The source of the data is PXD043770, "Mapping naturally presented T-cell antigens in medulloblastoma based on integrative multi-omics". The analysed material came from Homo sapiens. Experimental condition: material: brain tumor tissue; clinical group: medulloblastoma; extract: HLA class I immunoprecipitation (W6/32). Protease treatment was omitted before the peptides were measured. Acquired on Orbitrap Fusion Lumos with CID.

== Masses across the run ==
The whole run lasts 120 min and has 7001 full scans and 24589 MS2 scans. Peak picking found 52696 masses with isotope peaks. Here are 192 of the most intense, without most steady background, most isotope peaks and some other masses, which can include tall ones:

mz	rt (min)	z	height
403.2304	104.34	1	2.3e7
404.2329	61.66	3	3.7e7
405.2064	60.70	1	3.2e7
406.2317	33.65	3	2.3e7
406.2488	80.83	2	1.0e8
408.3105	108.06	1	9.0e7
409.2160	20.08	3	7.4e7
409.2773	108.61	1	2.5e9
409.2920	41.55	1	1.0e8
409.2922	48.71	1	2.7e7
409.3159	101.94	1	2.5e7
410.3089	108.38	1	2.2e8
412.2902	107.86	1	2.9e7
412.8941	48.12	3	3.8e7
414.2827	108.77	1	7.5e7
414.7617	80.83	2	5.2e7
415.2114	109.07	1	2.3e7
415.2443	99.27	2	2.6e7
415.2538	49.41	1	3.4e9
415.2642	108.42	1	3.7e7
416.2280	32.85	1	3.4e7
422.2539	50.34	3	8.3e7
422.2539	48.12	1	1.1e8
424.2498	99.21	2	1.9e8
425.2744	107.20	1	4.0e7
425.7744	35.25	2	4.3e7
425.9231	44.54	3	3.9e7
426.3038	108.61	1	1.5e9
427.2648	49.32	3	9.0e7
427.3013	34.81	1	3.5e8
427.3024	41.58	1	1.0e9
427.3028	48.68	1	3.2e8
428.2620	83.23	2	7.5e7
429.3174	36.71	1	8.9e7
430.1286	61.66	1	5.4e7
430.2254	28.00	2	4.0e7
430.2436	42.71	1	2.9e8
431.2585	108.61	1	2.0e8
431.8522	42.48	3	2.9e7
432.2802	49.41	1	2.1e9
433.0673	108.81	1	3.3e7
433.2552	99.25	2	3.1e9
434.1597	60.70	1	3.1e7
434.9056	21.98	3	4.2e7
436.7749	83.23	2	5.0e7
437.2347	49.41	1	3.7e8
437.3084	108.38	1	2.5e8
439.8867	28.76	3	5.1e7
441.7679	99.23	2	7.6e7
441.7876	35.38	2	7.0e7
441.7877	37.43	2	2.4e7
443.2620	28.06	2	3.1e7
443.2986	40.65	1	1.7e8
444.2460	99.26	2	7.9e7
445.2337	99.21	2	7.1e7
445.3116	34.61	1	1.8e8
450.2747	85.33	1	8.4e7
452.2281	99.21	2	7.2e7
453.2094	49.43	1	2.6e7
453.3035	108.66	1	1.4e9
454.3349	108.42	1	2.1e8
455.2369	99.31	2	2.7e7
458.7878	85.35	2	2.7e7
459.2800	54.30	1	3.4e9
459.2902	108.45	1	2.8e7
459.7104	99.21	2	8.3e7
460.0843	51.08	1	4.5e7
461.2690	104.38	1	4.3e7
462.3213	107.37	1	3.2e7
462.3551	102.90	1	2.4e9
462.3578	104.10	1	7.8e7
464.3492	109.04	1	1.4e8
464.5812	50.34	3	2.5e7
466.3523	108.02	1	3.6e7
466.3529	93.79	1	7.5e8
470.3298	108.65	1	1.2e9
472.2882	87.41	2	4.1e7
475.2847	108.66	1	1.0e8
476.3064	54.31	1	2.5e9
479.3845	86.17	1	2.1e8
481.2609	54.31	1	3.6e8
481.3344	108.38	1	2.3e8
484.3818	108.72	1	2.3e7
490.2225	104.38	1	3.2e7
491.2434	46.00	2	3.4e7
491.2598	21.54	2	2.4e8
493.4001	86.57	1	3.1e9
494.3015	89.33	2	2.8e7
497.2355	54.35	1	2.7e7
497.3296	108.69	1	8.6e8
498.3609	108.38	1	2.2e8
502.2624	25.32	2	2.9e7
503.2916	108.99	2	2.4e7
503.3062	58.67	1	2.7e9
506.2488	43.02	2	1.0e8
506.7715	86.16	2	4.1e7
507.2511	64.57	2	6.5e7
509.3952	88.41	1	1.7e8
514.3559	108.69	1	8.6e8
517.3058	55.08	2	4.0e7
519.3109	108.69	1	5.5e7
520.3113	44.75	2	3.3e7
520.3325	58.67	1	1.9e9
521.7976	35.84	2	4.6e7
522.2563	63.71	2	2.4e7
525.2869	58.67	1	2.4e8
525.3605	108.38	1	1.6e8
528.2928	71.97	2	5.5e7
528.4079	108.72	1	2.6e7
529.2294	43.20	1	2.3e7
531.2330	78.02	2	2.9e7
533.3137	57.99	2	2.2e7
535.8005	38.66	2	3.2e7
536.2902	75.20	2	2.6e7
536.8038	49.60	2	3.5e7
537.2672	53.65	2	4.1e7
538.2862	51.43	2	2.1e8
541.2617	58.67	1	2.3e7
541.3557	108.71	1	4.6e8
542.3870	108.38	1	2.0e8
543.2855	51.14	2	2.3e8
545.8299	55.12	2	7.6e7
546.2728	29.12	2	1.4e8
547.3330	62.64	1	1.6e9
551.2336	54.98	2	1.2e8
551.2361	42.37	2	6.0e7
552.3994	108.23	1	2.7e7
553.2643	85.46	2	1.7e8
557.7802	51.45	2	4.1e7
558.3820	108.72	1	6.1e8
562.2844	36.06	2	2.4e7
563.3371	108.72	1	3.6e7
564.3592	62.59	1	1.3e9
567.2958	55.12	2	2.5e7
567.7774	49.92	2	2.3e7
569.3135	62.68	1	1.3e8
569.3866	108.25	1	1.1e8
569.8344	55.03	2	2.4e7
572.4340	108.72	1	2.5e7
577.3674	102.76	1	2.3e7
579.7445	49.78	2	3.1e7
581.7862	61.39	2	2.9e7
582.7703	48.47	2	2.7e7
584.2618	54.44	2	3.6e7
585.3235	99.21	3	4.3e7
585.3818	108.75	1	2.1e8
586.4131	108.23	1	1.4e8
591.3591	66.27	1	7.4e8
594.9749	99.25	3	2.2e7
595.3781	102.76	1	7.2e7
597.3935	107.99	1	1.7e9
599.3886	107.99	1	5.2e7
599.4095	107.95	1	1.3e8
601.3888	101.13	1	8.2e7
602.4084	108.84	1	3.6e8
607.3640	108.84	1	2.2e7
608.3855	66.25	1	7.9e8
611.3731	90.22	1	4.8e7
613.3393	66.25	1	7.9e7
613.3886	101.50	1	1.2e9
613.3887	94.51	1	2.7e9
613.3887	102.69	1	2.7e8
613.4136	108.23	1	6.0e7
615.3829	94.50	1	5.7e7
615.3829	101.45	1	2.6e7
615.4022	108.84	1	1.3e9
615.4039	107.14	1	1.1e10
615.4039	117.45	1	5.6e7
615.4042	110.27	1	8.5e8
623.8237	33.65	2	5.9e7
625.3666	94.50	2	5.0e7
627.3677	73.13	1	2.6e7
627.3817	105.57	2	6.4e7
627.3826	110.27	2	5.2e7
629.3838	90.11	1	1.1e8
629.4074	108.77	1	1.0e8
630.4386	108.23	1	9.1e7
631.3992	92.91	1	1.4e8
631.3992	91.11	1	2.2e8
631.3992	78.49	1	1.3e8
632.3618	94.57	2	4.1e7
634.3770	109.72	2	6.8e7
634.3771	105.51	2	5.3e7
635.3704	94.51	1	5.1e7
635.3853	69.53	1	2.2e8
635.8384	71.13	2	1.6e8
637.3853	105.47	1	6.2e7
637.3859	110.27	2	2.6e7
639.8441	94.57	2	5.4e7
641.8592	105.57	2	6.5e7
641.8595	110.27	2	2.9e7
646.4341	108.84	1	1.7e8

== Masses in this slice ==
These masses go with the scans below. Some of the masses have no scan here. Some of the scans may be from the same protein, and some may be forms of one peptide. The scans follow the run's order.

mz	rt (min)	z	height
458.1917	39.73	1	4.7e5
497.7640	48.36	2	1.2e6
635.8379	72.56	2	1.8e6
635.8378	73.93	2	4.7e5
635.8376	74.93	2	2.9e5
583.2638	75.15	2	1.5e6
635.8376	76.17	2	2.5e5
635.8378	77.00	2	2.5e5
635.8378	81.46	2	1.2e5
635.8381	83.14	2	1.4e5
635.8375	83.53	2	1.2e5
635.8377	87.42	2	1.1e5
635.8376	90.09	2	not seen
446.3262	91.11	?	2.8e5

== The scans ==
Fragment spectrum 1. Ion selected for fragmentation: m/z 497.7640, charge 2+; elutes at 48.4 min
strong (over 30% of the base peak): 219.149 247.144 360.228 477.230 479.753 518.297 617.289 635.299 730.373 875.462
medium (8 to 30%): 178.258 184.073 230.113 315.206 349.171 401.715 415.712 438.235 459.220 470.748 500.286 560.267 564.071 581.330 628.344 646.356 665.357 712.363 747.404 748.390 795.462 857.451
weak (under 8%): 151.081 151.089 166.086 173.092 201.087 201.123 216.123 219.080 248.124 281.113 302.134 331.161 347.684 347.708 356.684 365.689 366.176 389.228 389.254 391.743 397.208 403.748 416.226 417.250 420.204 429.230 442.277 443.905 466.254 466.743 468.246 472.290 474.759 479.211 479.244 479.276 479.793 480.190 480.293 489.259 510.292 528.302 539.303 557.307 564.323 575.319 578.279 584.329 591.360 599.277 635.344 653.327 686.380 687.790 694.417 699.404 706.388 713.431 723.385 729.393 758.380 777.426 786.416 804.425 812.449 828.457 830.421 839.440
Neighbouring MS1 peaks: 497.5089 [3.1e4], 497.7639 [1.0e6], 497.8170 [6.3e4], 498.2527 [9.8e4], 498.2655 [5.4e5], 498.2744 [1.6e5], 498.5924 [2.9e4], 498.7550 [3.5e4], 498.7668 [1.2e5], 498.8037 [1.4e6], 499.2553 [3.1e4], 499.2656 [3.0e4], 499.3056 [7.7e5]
Best candidate: VFIGTGATGAT (high, 99%)
Peak identities: 248.124 [y3], 349.171 [y4], 420.204 [y5], 477.230 [y6], 578.279 [y7], 635.299 [y8], 748.390 [y9], 247.144 [b2], 360.228 [b3], 417.250 [b4], 518.297 [b5], 575.319 [b6], 646.356 [b7], 747.404 [b8], 804.425 [b9], 875.462 [b10], 173.092 [y2-18], 230.113 [y3-18], 331.161 [y4-18], 459.220 [y6-18], 560.267 [y7-18], 617.289 [y8-18], 730.373 [y9-18], 500.286 [b5-18], 557.307 [b6-18], 628.344 [b7-18], 729.393 [b8-18], 786.416 [b9-18], 857.451 [b10-18], 219.149 [a2], 389.254 [a4]
Probable second peptide in the scan: MSADRVVAF [z=2] - 166.086 [y1], 219.080 [b2], 591.360 [y5], 706.388 [y6], 777.426 [y7], 830.421 [b8]

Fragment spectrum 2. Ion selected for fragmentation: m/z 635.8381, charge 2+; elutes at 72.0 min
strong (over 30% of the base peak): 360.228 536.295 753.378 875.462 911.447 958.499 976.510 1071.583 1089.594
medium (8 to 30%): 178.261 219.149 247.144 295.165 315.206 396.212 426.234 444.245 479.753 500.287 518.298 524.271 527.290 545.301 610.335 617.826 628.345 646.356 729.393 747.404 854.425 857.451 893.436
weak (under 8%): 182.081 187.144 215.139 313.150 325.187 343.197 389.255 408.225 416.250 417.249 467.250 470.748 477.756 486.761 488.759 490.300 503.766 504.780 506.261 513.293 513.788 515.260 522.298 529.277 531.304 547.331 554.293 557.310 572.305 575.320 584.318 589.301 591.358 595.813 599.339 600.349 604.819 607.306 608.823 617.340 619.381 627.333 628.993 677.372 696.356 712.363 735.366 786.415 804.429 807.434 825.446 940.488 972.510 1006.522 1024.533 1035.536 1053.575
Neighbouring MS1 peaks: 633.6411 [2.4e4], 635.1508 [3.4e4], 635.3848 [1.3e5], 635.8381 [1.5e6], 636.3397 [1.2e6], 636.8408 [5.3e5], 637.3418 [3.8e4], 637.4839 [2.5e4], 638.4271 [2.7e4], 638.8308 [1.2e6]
Against scan 1, the neutral mass is about 276.15 Da heavier. Shared peaks include that scan's b3, b4, b5, b6, b7, b8, b9 and b10. Moved by the same mass: that scan's y3 to 524.271 (y5 here), y5 to 696.356 (y7 here), y6 to 753.378 (y8 here), y7 to 854.425 (y9 here), y8 to 911.447 (y10 here).
Best candidate: VFIGTGATGATLY (high, 99%)
Peak identities: 182.081 [y1], 295.165 [y2], 396.212 [y3], 467.250 [y4], 524.271 [y5], 696.356 [y7], 753.378 [y8], 854.425 [y9], 911.447 [y10], 1024.533 [y11], 247.144 [b2], 360.228 [b3], 417.249 [b4], 518.298 [b5], 575.320 [b6], 646.356 [b7], 747.404 [b8], 804.429 [b9], 875.462 [b10], 976.510 [b11], 1089.594 [b12], 506.261 [y5-18], 607.306 [y6-18], 735.366 [y8-18], 893.436 [y10-18], 1006.522 [y11-18], 500.287 [b5-18], 557.310 [b6-18], 628.345 [b7-18], 729.393 [b8-18], 786.415 [b9-18], 857.451 [b10-18], 958.499 [b11-18], 1071.583 [b12-18], 219.149 [a2], 389.255 [a4], 490.300 [a5], 187.144 [int(TL-28)], 215.139 [int(TL)], 343.197 [int(GATL)]

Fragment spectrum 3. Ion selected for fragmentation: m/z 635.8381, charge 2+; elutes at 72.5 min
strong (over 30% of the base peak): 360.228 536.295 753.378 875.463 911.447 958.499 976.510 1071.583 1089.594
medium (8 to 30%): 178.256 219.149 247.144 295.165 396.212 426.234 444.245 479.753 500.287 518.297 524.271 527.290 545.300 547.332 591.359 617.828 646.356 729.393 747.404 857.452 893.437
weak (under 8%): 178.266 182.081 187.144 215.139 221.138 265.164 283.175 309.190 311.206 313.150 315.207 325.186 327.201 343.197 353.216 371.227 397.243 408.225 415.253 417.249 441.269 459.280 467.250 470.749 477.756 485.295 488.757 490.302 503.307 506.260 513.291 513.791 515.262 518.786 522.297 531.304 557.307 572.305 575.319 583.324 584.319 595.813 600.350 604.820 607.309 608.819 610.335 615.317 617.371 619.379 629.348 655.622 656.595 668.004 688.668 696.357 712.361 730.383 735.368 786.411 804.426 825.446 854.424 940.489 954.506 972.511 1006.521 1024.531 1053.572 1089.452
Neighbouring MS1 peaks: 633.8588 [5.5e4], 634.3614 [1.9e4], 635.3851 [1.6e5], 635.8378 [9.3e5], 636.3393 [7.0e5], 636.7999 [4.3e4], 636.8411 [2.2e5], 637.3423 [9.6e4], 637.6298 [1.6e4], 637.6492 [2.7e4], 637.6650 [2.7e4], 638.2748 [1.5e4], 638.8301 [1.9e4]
The same precursor as scan 2 and at about the same time. Recurring here: that scan's y3, y4, y5, y7, y8, y9, y10 and y11.
Best candidate: VFIGTGATGATLY (high, 99%)
Peak identities: 182.081 [y1], 295.165 [y2], 396.212 [y3], 467.250 [y4], 524.271 [y5], 696.357 [y7], 753.378 [y8], 854.424 [y9], 911.447 [y10], 1024.531 [y11], 247.144 [b2], 360.228 [b3], 417.249 [b4], 518.297 [b5], 575.319 [b6], 646.356 [b7], 747.404 [b8], 804.426 [b9], 875.463 [b10], 976.510 [b11], 1089.594 [b12], 506.260 [y5-18], 607.309 [y6-18], 735.368 [y8-18], 893.437 [y10-18], 1006.521 [y11-18], 500.287 [b5-18], 557.307 [b6-18], 729.393 [b8-18], 786.411 [b9-18], 857.452 [b10-18], 958.499 [b11-18], 1071.583 [b12-18], 219.149 [a2], 490.302 [a5], 187.144 [int(TL-28)], 215.139 [int(TL)], 343.197 [int(GATL)]

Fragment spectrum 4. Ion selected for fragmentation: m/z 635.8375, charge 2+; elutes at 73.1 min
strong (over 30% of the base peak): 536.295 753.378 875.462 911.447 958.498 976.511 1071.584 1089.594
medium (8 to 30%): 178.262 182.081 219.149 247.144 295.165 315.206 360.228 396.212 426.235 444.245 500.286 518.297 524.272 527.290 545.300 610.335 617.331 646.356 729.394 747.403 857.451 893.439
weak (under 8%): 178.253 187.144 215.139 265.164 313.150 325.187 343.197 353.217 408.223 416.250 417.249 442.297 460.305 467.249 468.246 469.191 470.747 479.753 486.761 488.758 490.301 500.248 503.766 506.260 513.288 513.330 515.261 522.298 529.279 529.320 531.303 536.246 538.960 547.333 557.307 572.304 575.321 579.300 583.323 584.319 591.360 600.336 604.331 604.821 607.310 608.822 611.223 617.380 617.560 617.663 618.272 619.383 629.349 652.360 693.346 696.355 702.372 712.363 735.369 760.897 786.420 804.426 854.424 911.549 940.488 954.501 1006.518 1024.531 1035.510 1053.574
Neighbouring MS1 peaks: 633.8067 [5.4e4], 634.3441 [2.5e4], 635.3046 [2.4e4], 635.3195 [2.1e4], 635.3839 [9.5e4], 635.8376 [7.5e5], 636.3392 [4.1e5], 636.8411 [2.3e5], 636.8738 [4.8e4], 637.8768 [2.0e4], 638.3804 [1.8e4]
The same precursor as scan 2. Recurring here: scan 2's y3, y4, y5, y7, y8, y9, y10 and y11.
Best candidate: VFIGTGATGATLY (high, 99%)
Peak identities: 182.081 [y1], 295.165 [y2], 396.212 [y3], 467.249 [y4], 524.272 [y5], 696.355 [y7], 753.378 [y8], 854.424 [y9], 911.447 [y10], 1024.531 [y11], 247.144 [b2], 360.228 [b3], 417.249 [b4], 518.297 [b5], 575.321 [b6], 646.356 [b7], 747.403 [b8], 804.426 [b9], 875.462 [b10], 976.511 [b11], 1089.594 [b12], 506.260 [y5-18], 607.310 [y6-18], 735.369 [y8-18], 893.439 [y10-18], 1006.518 [y11-18], 500.286 [b5-18], 557.307 [b6-18], 729.394 [b8-18], 786.420 [b9-18], 857.451 [b10-18], 958.498 [b11-18], 1071.584 [b12-18], 219.149 [a2], 490.301 [a5], 187.144 [int(TL-28)], 215.139 [int(TL)], 343.197 [int(GATL)]

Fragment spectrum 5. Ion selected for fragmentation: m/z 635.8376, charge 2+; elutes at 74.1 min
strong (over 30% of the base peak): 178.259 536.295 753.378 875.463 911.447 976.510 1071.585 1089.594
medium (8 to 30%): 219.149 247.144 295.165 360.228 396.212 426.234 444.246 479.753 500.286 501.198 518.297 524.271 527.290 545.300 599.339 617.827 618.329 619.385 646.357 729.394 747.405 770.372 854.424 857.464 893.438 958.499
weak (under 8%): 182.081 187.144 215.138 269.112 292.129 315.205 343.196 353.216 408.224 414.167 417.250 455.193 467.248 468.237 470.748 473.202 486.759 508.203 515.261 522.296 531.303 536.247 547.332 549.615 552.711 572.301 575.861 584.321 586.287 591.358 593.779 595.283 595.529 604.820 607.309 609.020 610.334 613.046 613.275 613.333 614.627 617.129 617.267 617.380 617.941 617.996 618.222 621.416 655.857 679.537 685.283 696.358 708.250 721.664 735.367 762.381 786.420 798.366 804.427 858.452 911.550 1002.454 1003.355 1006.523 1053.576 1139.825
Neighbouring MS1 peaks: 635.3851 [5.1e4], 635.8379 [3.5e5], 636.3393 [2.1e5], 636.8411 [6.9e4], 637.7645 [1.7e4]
Same precursor as scan 4. The peaks in common include that scan's y2, y3, y4, y5, y7, y8, y9 and y10.
Best candidate: VFIGTGATGATLY (high, 99%)
Peak identities: 182.081 [y1], 295.165 [y2], 396.212 [y3], 467.248 [y4], 524.271 [y5], 696.358 [y7], 753.378 [y8], 854.424 [y9], 911.447 [y10], 247.144 [b2], 360.228 [b3], 417.250 [b4], 518.297 [b5], 646.357 [b7], 747.405 [b8], 804.427 [b9], 875.463 [b10], 976.510 [b11], 1089.594 [b12], 607.309 [y6-18], 735.367 [y8-18], 893.438 [y10-18], 1006.523 [y11-18], 500.286 [b5-18], 729.394 [b8-18], 786.420 [b9-18], 958.499 [b11-18], 1071.585 [b12-18], 219.149 [a2], 187.144 [int(TL-28)], 215.138 [int(TL)], 343.196 [int(GATL)]

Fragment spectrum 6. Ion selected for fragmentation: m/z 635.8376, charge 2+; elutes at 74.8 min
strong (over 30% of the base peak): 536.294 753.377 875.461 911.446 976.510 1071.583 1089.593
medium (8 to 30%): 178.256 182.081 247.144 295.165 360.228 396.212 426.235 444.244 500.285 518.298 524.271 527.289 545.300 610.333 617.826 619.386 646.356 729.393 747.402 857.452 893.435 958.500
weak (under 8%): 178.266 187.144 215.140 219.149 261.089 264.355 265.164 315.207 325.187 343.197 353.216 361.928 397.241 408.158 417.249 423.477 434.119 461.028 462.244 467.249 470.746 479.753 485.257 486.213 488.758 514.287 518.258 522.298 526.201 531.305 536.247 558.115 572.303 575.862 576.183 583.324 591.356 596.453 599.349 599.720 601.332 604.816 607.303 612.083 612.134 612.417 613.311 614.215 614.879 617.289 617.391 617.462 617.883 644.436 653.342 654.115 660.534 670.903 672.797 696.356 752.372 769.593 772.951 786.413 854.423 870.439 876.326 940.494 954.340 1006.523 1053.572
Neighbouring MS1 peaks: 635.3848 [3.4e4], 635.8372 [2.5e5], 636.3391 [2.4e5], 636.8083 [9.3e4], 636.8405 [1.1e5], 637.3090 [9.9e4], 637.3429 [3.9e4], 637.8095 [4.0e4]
Same precursor as scan 5. Recurring here: scan 5's y2, y3, y4, y5, y7, y8, y9 and y10.
Best candidate: VFIGTGATGATLY (high, 99%)
Peak identities: 182.081 [y1], 295.165 [y2], 396.212 [y3], 467.249 [y4], 524.271 [y5], 696.356 [y7], 753.377 [y8], 854.423 [y9], 911.446 [y10], 247.144 [b2], 360.228 [b3], 417.249 [b4], 518.298 [b5], 646.356 [b7], 747.402 [b8], 875.461 [b10], 976.510 [b11], 1089.593 [b12], 607.303 [y6-18], 893.435 [y10-18], 1006.523 [y11-18], 500.285 [b5-18], 729.393 [b8-18], 786.413 [b9-18], 857.452 [b10-18], 958.500 [b11-18], 1071.583 [b12-18], 219.149 [a2], 187.144 [int(TL-28)], 215.140 [int(TL)], 343.197 [int(GATL)]

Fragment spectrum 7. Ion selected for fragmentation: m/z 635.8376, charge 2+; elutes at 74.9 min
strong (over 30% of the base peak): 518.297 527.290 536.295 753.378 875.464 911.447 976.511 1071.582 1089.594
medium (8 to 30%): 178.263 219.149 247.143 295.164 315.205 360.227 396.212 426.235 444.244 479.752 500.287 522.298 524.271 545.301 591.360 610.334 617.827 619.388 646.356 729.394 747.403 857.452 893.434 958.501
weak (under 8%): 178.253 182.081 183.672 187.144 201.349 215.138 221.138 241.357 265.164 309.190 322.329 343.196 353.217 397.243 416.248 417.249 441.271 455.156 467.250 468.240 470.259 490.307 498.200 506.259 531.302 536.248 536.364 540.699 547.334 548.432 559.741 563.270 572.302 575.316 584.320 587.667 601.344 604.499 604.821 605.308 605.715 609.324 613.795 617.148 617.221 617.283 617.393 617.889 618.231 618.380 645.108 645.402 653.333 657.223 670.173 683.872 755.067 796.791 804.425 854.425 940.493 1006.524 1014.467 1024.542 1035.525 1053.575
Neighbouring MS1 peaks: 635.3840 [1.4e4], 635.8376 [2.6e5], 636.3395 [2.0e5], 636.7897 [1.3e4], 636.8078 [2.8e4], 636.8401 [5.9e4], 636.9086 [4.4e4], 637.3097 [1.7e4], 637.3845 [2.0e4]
Same precursor as scan 5. Recurring here: that scan's y1, y2, y3, y4, y5, y8, y9 and y10.
Best candidate: VFIGTGATGATLY (high, 99%)
Peak identities: 182.081 [y1], 295.164 [y2], 396.212 [y3], 467.250 [y4], 524.271 [y5], 753.378 [y8], 854.425 [y9], 911.447 [y10], 247.143 [b2], 360.227 [b3], 417.249 [b4], 518.297 [b5], 575.316 [b6], 646.356 [b7], 747.403 [b8], 804.425 [b9], 875.464 [b10], 976.511 [b11], 1089.594 [b12], 506.259 [y5-18], 893.434 [y10-18], 1006.524 [y11-18], 500.287 [b5-18], 729.394 [b8-18], 857.452 [b10-18], 958.501 [b11-18], 1071.582 [b12-18], 219.149 [a2], 187.144 [int(TL-28)], 215.138 [int(TL)], 343.196 [int(GATL)]

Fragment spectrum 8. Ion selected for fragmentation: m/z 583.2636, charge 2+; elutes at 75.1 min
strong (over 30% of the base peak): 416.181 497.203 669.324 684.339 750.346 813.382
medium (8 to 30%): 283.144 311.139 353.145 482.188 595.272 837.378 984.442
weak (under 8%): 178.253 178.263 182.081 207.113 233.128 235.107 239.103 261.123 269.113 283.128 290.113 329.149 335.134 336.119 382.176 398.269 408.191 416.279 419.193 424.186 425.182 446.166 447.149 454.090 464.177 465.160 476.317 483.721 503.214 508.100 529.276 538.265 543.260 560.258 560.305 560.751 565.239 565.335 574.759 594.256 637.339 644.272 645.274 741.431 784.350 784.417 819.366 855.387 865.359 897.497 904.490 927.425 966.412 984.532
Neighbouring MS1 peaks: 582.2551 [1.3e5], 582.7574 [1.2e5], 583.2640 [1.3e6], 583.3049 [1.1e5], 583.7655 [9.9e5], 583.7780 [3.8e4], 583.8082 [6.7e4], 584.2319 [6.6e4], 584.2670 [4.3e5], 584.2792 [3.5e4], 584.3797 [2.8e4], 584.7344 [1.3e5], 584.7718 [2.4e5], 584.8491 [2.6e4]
Best candidate: FYADPGVSFY (high, 98%)
Peak identities: 182.081 [y1], 329.149 [y2], 416.181 [y3], 669.324 [y6], 784.350 [y7], 855.387 [y8], 311.139 [b2], 382.176 [b3], 497.203 [b4], 594.256 [b5], 750.346 [b7], 837.378 [b8], 984.442 [b9], 819.366 [b8-18], 283.144 [a2], 207.113 [int(YA-28)], 235.107 [int(YA)]
Probable second peptide in the scan: YFPYLENGY [z=2] - 239.103 [y2], 353.145 [y3], 408.191 [b3], 482.188 [y4], 595.272 [y5], 684.339 [b5], 813.382 [b6], 927.425 [b7]

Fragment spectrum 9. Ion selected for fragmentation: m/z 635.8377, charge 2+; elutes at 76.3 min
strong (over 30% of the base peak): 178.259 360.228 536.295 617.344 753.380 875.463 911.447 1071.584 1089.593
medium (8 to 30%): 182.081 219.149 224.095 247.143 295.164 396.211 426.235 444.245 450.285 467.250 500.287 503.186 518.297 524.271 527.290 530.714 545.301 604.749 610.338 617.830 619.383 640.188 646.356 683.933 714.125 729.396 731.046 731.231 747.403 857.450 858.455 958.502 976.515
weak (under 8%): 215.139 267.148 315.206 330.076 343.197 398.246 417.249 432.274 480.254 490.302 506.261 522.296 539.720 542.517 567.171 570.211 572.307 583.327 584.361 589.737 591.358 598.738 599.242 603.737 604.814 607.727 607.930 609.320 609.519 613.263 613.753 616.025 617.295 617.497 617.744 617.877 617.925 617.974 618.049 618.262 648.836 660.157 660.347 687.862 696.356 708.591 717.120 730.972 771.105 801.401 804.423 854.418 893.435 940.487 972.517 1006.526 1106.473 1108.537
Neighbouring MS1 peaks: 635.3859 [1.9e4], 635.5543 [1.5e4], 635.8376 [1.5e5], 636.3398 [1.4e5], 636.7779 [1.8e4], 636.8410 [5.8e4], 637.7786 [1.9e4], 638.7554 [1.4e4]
Same precursor as scan 5, but 2 min later. Recurring here: scan 5's y2, y3, y4, y5, y7, y8, y9 and y10.
Best candidate: VFIGTGATGATLY (high, 99%)
Peak identities: 182.081 [y1], 295.164 [y2], 396.211 [y3], 467.250 [y4], 524.271 [y5], 696.356 [y7], 753.380 [y8], 854.418 [y9], 911.447 [y10], 247.143 [b2], 360.228 [b3], 417.249 [b4], 518.297 [b5], 646.356 [b7], 747.403 [b8], 804.423 [b9], 875.463 [b10], 976.515 [b11], 1089.593 [b12], 506.261 [y5-18], 893.435 [y10-18], 1006.526 [y11-18], 500.287 [b5-18], 729.396 [b8-18], 857.450 [b10-18], 958.502 [b11-18], 1071.584 [b12-18], 219.149 [a2], 490.302 [a5], 215.139 [int(TL)], 343.197 [int(GATL)], 858.455 [b10-18 isotope]

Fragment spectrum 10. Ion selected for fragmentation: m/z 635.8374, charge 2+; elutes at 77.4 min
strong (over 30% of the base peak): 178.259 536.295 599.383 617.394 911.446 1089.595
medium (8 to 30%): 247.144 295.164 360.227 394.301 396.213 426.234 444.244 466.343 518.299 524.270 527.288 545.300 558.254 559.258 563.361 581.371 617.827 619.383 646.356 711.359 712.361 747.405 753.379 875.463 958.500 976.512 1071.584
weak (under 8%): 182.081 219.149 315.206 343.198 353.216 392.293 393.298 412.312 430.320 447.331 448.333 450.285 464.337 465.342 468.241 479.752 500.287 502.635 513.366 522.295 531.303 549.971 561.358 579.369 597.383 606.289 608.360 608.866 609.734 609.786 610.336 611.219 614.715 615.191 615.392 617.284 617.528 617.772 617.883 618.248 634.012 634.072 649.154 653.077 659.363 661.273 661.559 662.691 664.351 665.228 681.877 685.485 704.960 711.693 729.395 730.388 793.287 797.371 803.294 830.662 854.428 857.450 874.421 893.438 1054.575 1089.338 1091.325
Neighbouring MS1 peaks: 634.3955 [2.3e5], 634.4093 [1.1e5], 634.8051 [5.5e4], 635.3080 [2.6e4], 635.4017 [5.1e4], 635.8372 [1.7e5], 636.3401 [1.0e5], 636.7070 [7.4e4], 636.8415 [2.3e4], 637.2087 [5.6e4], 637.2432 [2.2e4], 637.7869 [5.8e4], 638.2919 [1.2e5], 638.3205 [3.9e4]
Same precursor as scan 4, but 4 min later. Recurring here: that scan's b12, y1, y2, y3, y5, y8, y9 and y10.
Best candidate: VFIGTGATGATLY (high, 99%)
Peak identities: 182.081 [y1], 295.164 [y2], 396.213 [y3], 524.270 [y5], 753.379 [y8], 854.428 [y9], 911.446 [y10], 247.144 [b2], 360.227 [b3], 518.299 [b5], 646.356 [b7], 747.405 [b8], 875.463 [b10], 976.512 [b11], 1089.595 [b12], 893.438 [y10-18], 500.287 [b5-18], 729.395 [b8-18], 857.450 [b10-18], 958.500 [b11-18], 1071.584 [b12-18], 219.149 [a2], 343.198 [int(GATL)]

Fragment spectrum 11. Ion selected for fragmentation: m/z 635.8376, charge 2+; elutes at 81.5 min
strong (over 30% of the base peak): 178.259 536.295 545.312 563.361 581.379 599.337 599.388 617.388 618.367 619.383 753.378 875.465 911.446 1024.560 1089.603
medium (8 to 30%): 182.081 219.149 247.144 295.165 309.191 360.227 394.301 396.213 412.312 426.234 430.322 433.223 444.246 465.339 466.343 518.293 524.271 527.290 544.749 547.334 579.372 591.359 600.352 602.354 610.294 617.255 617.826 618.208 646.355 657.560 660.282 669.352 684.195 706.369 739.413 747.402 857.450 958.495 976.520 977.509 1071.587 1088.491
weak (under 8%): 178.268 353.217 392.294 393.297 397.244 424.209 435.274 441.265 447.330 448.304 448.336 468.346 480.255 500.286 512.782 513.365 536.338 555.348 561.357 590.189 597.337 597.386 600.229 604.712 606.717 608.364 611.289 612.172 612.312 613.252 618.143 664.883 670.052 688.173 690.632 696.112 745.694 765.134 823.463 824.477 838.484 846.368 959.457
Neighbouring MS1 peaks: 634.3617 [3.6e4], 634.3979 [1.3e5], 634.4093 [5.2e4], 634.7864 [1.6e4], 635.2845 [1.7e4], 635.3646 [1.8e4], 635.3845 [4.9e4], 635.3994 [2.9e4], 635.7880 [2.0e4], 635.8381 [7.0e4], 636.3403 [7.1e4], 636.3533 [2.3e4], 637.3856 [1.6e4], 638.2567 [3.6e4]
Same precursor as scan 5, but 7 min later. Shared peaks include that scan's b10, b12, y1, y2, y3, y5, y8 and y10.
Best candidate: VFIGTGATGATLY (high, 98%)
Peak identities: 182.081 [y1], 295.165 [y2], 396.213 [y3], 524.271 [y5], 753.378 [y8], 911.446 [y10], 247.144 [b2], 360.227 [b3], 518.293 [b5], 646.355 [b7], 747.402 [b8], 875.465 [b10], 1089.603 [b12], 500.286 [b5-18], 857.450 [b10-18], 958.495 [b11-18], 1071.587 [b12-18], 219.149 [a2]

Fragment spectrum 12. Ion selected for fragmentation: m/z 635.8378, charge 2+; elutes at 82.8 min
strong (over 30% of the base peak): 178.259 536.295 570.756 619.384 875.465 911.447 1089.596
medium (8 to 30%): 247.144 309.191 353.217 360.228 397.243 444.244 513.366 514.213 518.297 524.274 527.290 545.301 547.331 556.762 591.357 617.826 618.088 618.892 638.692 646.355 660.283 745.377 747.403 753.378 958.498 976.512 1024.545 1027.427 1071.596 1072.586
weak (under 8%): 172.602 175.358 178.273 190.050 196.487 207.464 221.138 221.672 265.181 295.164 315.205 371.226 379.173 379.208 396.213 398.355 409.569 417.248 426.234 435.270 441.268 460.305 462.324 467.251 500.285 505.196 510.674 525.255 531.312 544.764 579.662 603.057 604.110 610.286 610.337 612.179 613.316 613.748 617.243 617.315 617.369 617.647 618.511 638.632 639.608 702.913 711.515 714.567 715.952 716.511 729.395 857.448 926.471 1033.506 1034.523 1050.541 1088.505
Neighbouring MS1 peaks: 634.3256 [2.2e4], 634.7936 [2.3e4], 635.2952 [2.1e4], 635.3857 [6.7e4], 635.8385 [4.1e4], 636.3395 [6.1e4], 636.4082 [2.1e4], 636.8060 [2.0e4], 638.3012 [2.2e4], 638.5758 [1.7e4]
The same precursor as scan 9, but 6 min later. The peaks in common include scan 9's b11, b12, y2, y3, y4, y5, y8 and y10.
Best candidate: VFIGTGATGATLY (high, 99%)
Peak identities: 295.164 [y2], 396.213 [y3], 467.251 [y4], 524.274 [y5], 753.378 [y8], 911.447 [y10], 247.144 [b2], 360.228 [b3], 417.248 [b4], 518.297 [b5], 646.355 [b7], 747.403 [b8], 875.465 [b10], 976.512 [b11], 1089.596 [b12], 500.285 [b5-18], 729.395 [b8-18], 857.448 [b10-18], 958.498 [b11-18]

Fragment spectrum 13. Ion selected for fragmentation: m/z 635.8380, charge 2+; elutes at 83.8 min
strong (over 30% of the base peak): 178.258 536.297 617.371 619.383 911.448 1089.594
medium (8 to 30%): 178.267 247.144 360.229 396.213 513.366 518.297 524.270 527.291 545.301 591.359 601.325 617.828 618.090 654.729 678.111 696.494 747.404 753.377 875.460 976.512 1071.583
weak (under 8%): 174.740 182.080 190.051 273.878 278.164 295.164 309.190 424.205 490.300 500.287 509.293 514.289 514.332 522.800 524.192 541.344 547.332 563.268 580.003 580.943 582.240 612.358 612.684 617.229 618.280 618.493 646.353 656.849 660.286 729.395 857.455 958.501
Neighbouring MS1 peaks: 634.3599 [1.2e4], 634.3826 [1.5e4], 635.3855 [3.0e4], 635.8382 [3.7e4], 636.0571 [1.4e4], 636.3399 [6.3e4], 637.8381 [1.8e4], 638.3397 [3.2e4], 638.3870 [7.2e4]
Same precursor as scan 2, but 12 min later. Shared peaks include scan 2's b11, b12, y1, y2, y3, y5, y8 and y10.
Best candidate: VFIGTGATGATLY (high, 99%)
Peak identities: 182.080 [y1], 295.164 [y2], 396.213 [y3], 524.270 [y5], 753.377 [y8], 911.448 [y10], 247.144 [b2], 360.229 [b3], 518.297 [b5], 646.353 [b7], 747.404 [b8], 875.460 [b10], 976.512 [b11], 1089.594 [b12], 500.287 [b5-18], 729.395 [b8-18], 857.455 [b10-18], 958.501 [b11-18], 1071.583 [b12-18], 490.300 [a5]

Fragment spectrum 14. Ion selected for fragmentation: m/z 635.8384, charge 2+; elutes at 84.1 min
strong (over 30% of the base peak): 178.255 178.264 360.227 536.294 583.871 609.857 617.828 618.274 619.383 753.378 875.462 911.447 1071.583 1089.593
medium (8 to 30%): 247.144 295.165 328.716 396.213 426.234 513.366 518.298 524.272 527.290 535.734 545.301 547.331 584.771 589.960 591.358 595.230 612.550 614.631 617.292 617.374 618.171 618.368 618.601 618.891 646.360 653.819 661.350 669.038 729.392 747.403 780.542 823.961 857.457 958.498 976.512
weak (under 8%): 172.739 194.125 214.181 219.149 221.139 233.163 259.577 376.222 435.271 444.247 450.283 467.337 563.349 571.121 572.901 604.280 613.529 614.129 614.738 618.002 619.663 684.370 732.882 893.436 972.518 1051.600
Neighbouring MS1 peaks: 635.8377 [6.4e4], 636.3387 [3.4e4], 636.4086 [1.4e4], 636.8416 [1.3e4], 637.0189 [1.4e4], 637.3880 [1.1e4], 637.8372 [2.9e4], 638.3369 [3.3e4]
The same precursor as scan 2, but 12 min later. Shared peaks include that scan's b10, b11, b12, y2, y3, y5, y8 and y10.
Best candidate: VFIGTGATGATLY (high, 98%)
Peak identities: 295.165 [y2], 396.213 [y3], 524.272 [y5], 753.378 [y8], 911.447 [y10], 247.144 [b2], 360.227 [b3], 518.298 [b5], 646.360 [b7], 747.403 [b8], 875.462 [b10], 976.512 [b11], 1089.593 [b12], 893.436 [y10-18], 729.392 [b8-18], 857.457 [b10-18], 958.498 [b11-18], 1071.583 [b12-18], 219.149 [a2]

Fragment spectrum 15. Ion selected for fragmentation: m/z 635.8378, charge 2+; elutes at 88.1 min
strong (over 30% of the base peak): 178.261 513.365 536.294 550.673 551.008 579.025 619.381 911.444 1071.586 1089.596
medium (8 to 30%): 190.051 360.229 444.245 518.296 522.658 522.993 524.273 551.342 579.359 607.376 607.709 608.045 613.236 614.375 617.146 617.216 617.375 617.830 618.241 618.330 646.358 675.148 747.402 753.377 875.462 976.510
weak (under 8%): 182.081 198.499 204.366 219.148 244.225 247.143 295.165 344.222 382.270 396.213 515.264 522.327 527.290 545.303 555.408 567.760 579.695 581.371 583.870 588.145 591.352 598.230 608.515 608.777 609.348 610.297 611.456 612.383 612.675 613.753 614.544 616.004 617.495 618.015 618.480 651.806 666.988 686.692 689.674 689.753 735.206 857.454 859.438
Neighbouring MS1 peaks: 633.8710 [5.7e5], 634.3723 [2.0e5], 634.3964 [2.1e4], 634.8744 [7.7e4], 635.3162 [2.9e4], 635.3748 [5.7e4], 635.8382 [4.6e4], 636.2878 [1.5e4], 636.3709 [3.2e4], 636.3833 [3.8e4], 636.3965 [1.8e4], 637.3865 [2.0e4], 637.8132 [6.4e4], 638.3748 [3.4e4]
The same precursor as scan 12, but 5 min later. Recurring here: that scan's b10, b11, b12, y2, y3, y5, y8 and y10.
Best candidate: VFIGTGATGATLY (high, 99%)
Peak identities: 182.081 [y1], 295.165 [y2], 396.213 [y3], 524.273 [y5], 753.377 [y8], 911.444 [y10], 247.143 [b2], 360.229 [b3], 518.296 [b5], 646.358 [b7], 747.402 [b8], 875.462 [b10], 976.510 [b11], 1089.596 [b12], 857.454 [b10-18], 1071.586 [b12-18], 219.148 [a2]

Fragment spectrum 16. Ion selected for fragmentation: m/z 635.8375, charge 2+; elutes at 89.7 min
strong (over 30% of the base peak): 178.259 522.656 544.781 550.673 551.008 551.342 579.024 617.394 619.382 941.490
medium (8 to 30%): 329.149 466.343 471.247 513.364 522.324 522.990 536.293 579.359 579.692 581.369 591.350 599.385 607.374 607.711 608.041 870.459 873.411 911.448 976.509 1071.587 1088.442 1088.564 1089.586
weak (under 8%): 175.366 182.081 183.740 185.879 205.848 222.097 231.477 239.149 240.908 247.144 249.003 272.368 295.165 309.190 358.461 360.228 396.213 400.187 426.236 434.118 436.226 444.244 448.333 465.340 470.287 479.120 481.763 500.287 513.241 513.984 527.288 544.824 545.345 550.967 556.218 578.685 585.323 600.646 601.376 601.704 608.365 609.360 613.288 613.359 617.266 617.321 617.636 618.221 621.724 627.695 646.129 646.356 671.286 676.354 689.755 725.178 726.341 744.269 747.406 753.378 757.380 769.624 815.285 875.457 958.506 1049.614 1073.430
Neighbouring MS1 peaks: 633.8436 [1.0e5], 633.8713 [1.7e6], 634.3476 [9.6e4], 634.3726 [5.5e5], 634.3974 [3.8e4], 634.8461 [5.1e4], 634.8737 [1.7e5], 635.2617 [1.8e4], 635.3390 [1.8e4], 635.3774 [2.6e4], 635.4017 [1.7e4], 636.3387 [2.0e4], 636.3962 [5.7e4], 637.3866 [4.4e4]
Same precursor as scan 4, but 17 min later. The peaks in common include that scan's b10, b11, b12, y1, y2, y3, y8 and y10.
Best candidate: VFIGTGATGATLY (fairly high, 90%)
Peak identities: 182.081 [y1], 295.165 [y2], 396.213 [y3], 753.378 [y8], 911.448 [y10], 247.144 [b2], 360.228 [b3], 646.356 [b7], 747.406 [b8], 875.457 [b10], 976.509 [b11], 1089.586 [b12], 500.287 [b5-18], 958.506 [b11-18], 1071.587 [b12-18]

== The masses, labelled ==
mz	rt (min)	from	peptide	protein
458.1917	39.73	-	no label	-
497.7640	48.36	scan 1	VFIGTGATGAT	NDUFA4
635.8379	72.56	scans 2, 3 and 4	VFIGTGATGATLY	NDUFA4
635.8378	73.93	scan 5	VFIGTGATGATLY	NDUFA4
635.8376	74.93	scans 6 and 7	VFIGTGATGATLY	NDUFA4
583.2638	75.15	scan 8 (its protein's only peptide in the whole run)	FYADPGVSFY	MTURN (rests on one peptide)
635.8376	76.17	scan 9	VFIGTGATGATLY	NDUFA4
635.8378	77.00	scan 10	VFIGTGATGATLY	NDUFA4
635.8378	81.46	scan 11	VFIGTGATGATLY	NDUFA4
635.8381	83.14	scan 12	VFIGTGATGATLY	NDUFA4
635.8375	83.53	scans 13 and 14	VFIGTGATGATLY	NDUFA4
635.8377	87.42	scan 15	VFIGTGATGATLY	NDUFA4
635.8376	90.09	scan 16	VFIGTGATGATLY	NDUFA4
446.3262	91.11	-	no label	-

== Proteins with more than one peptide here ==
- Scans 1, 2, 3, 4, 5, 6, 7, 9, 10, 11, 12, 13, 14, 15 and 16: 2 peptides of Cytochrome c oxidase subunit NDUFA4 (NDUFA4, O00483). These scans cover residues 20-32 of its 81 residues.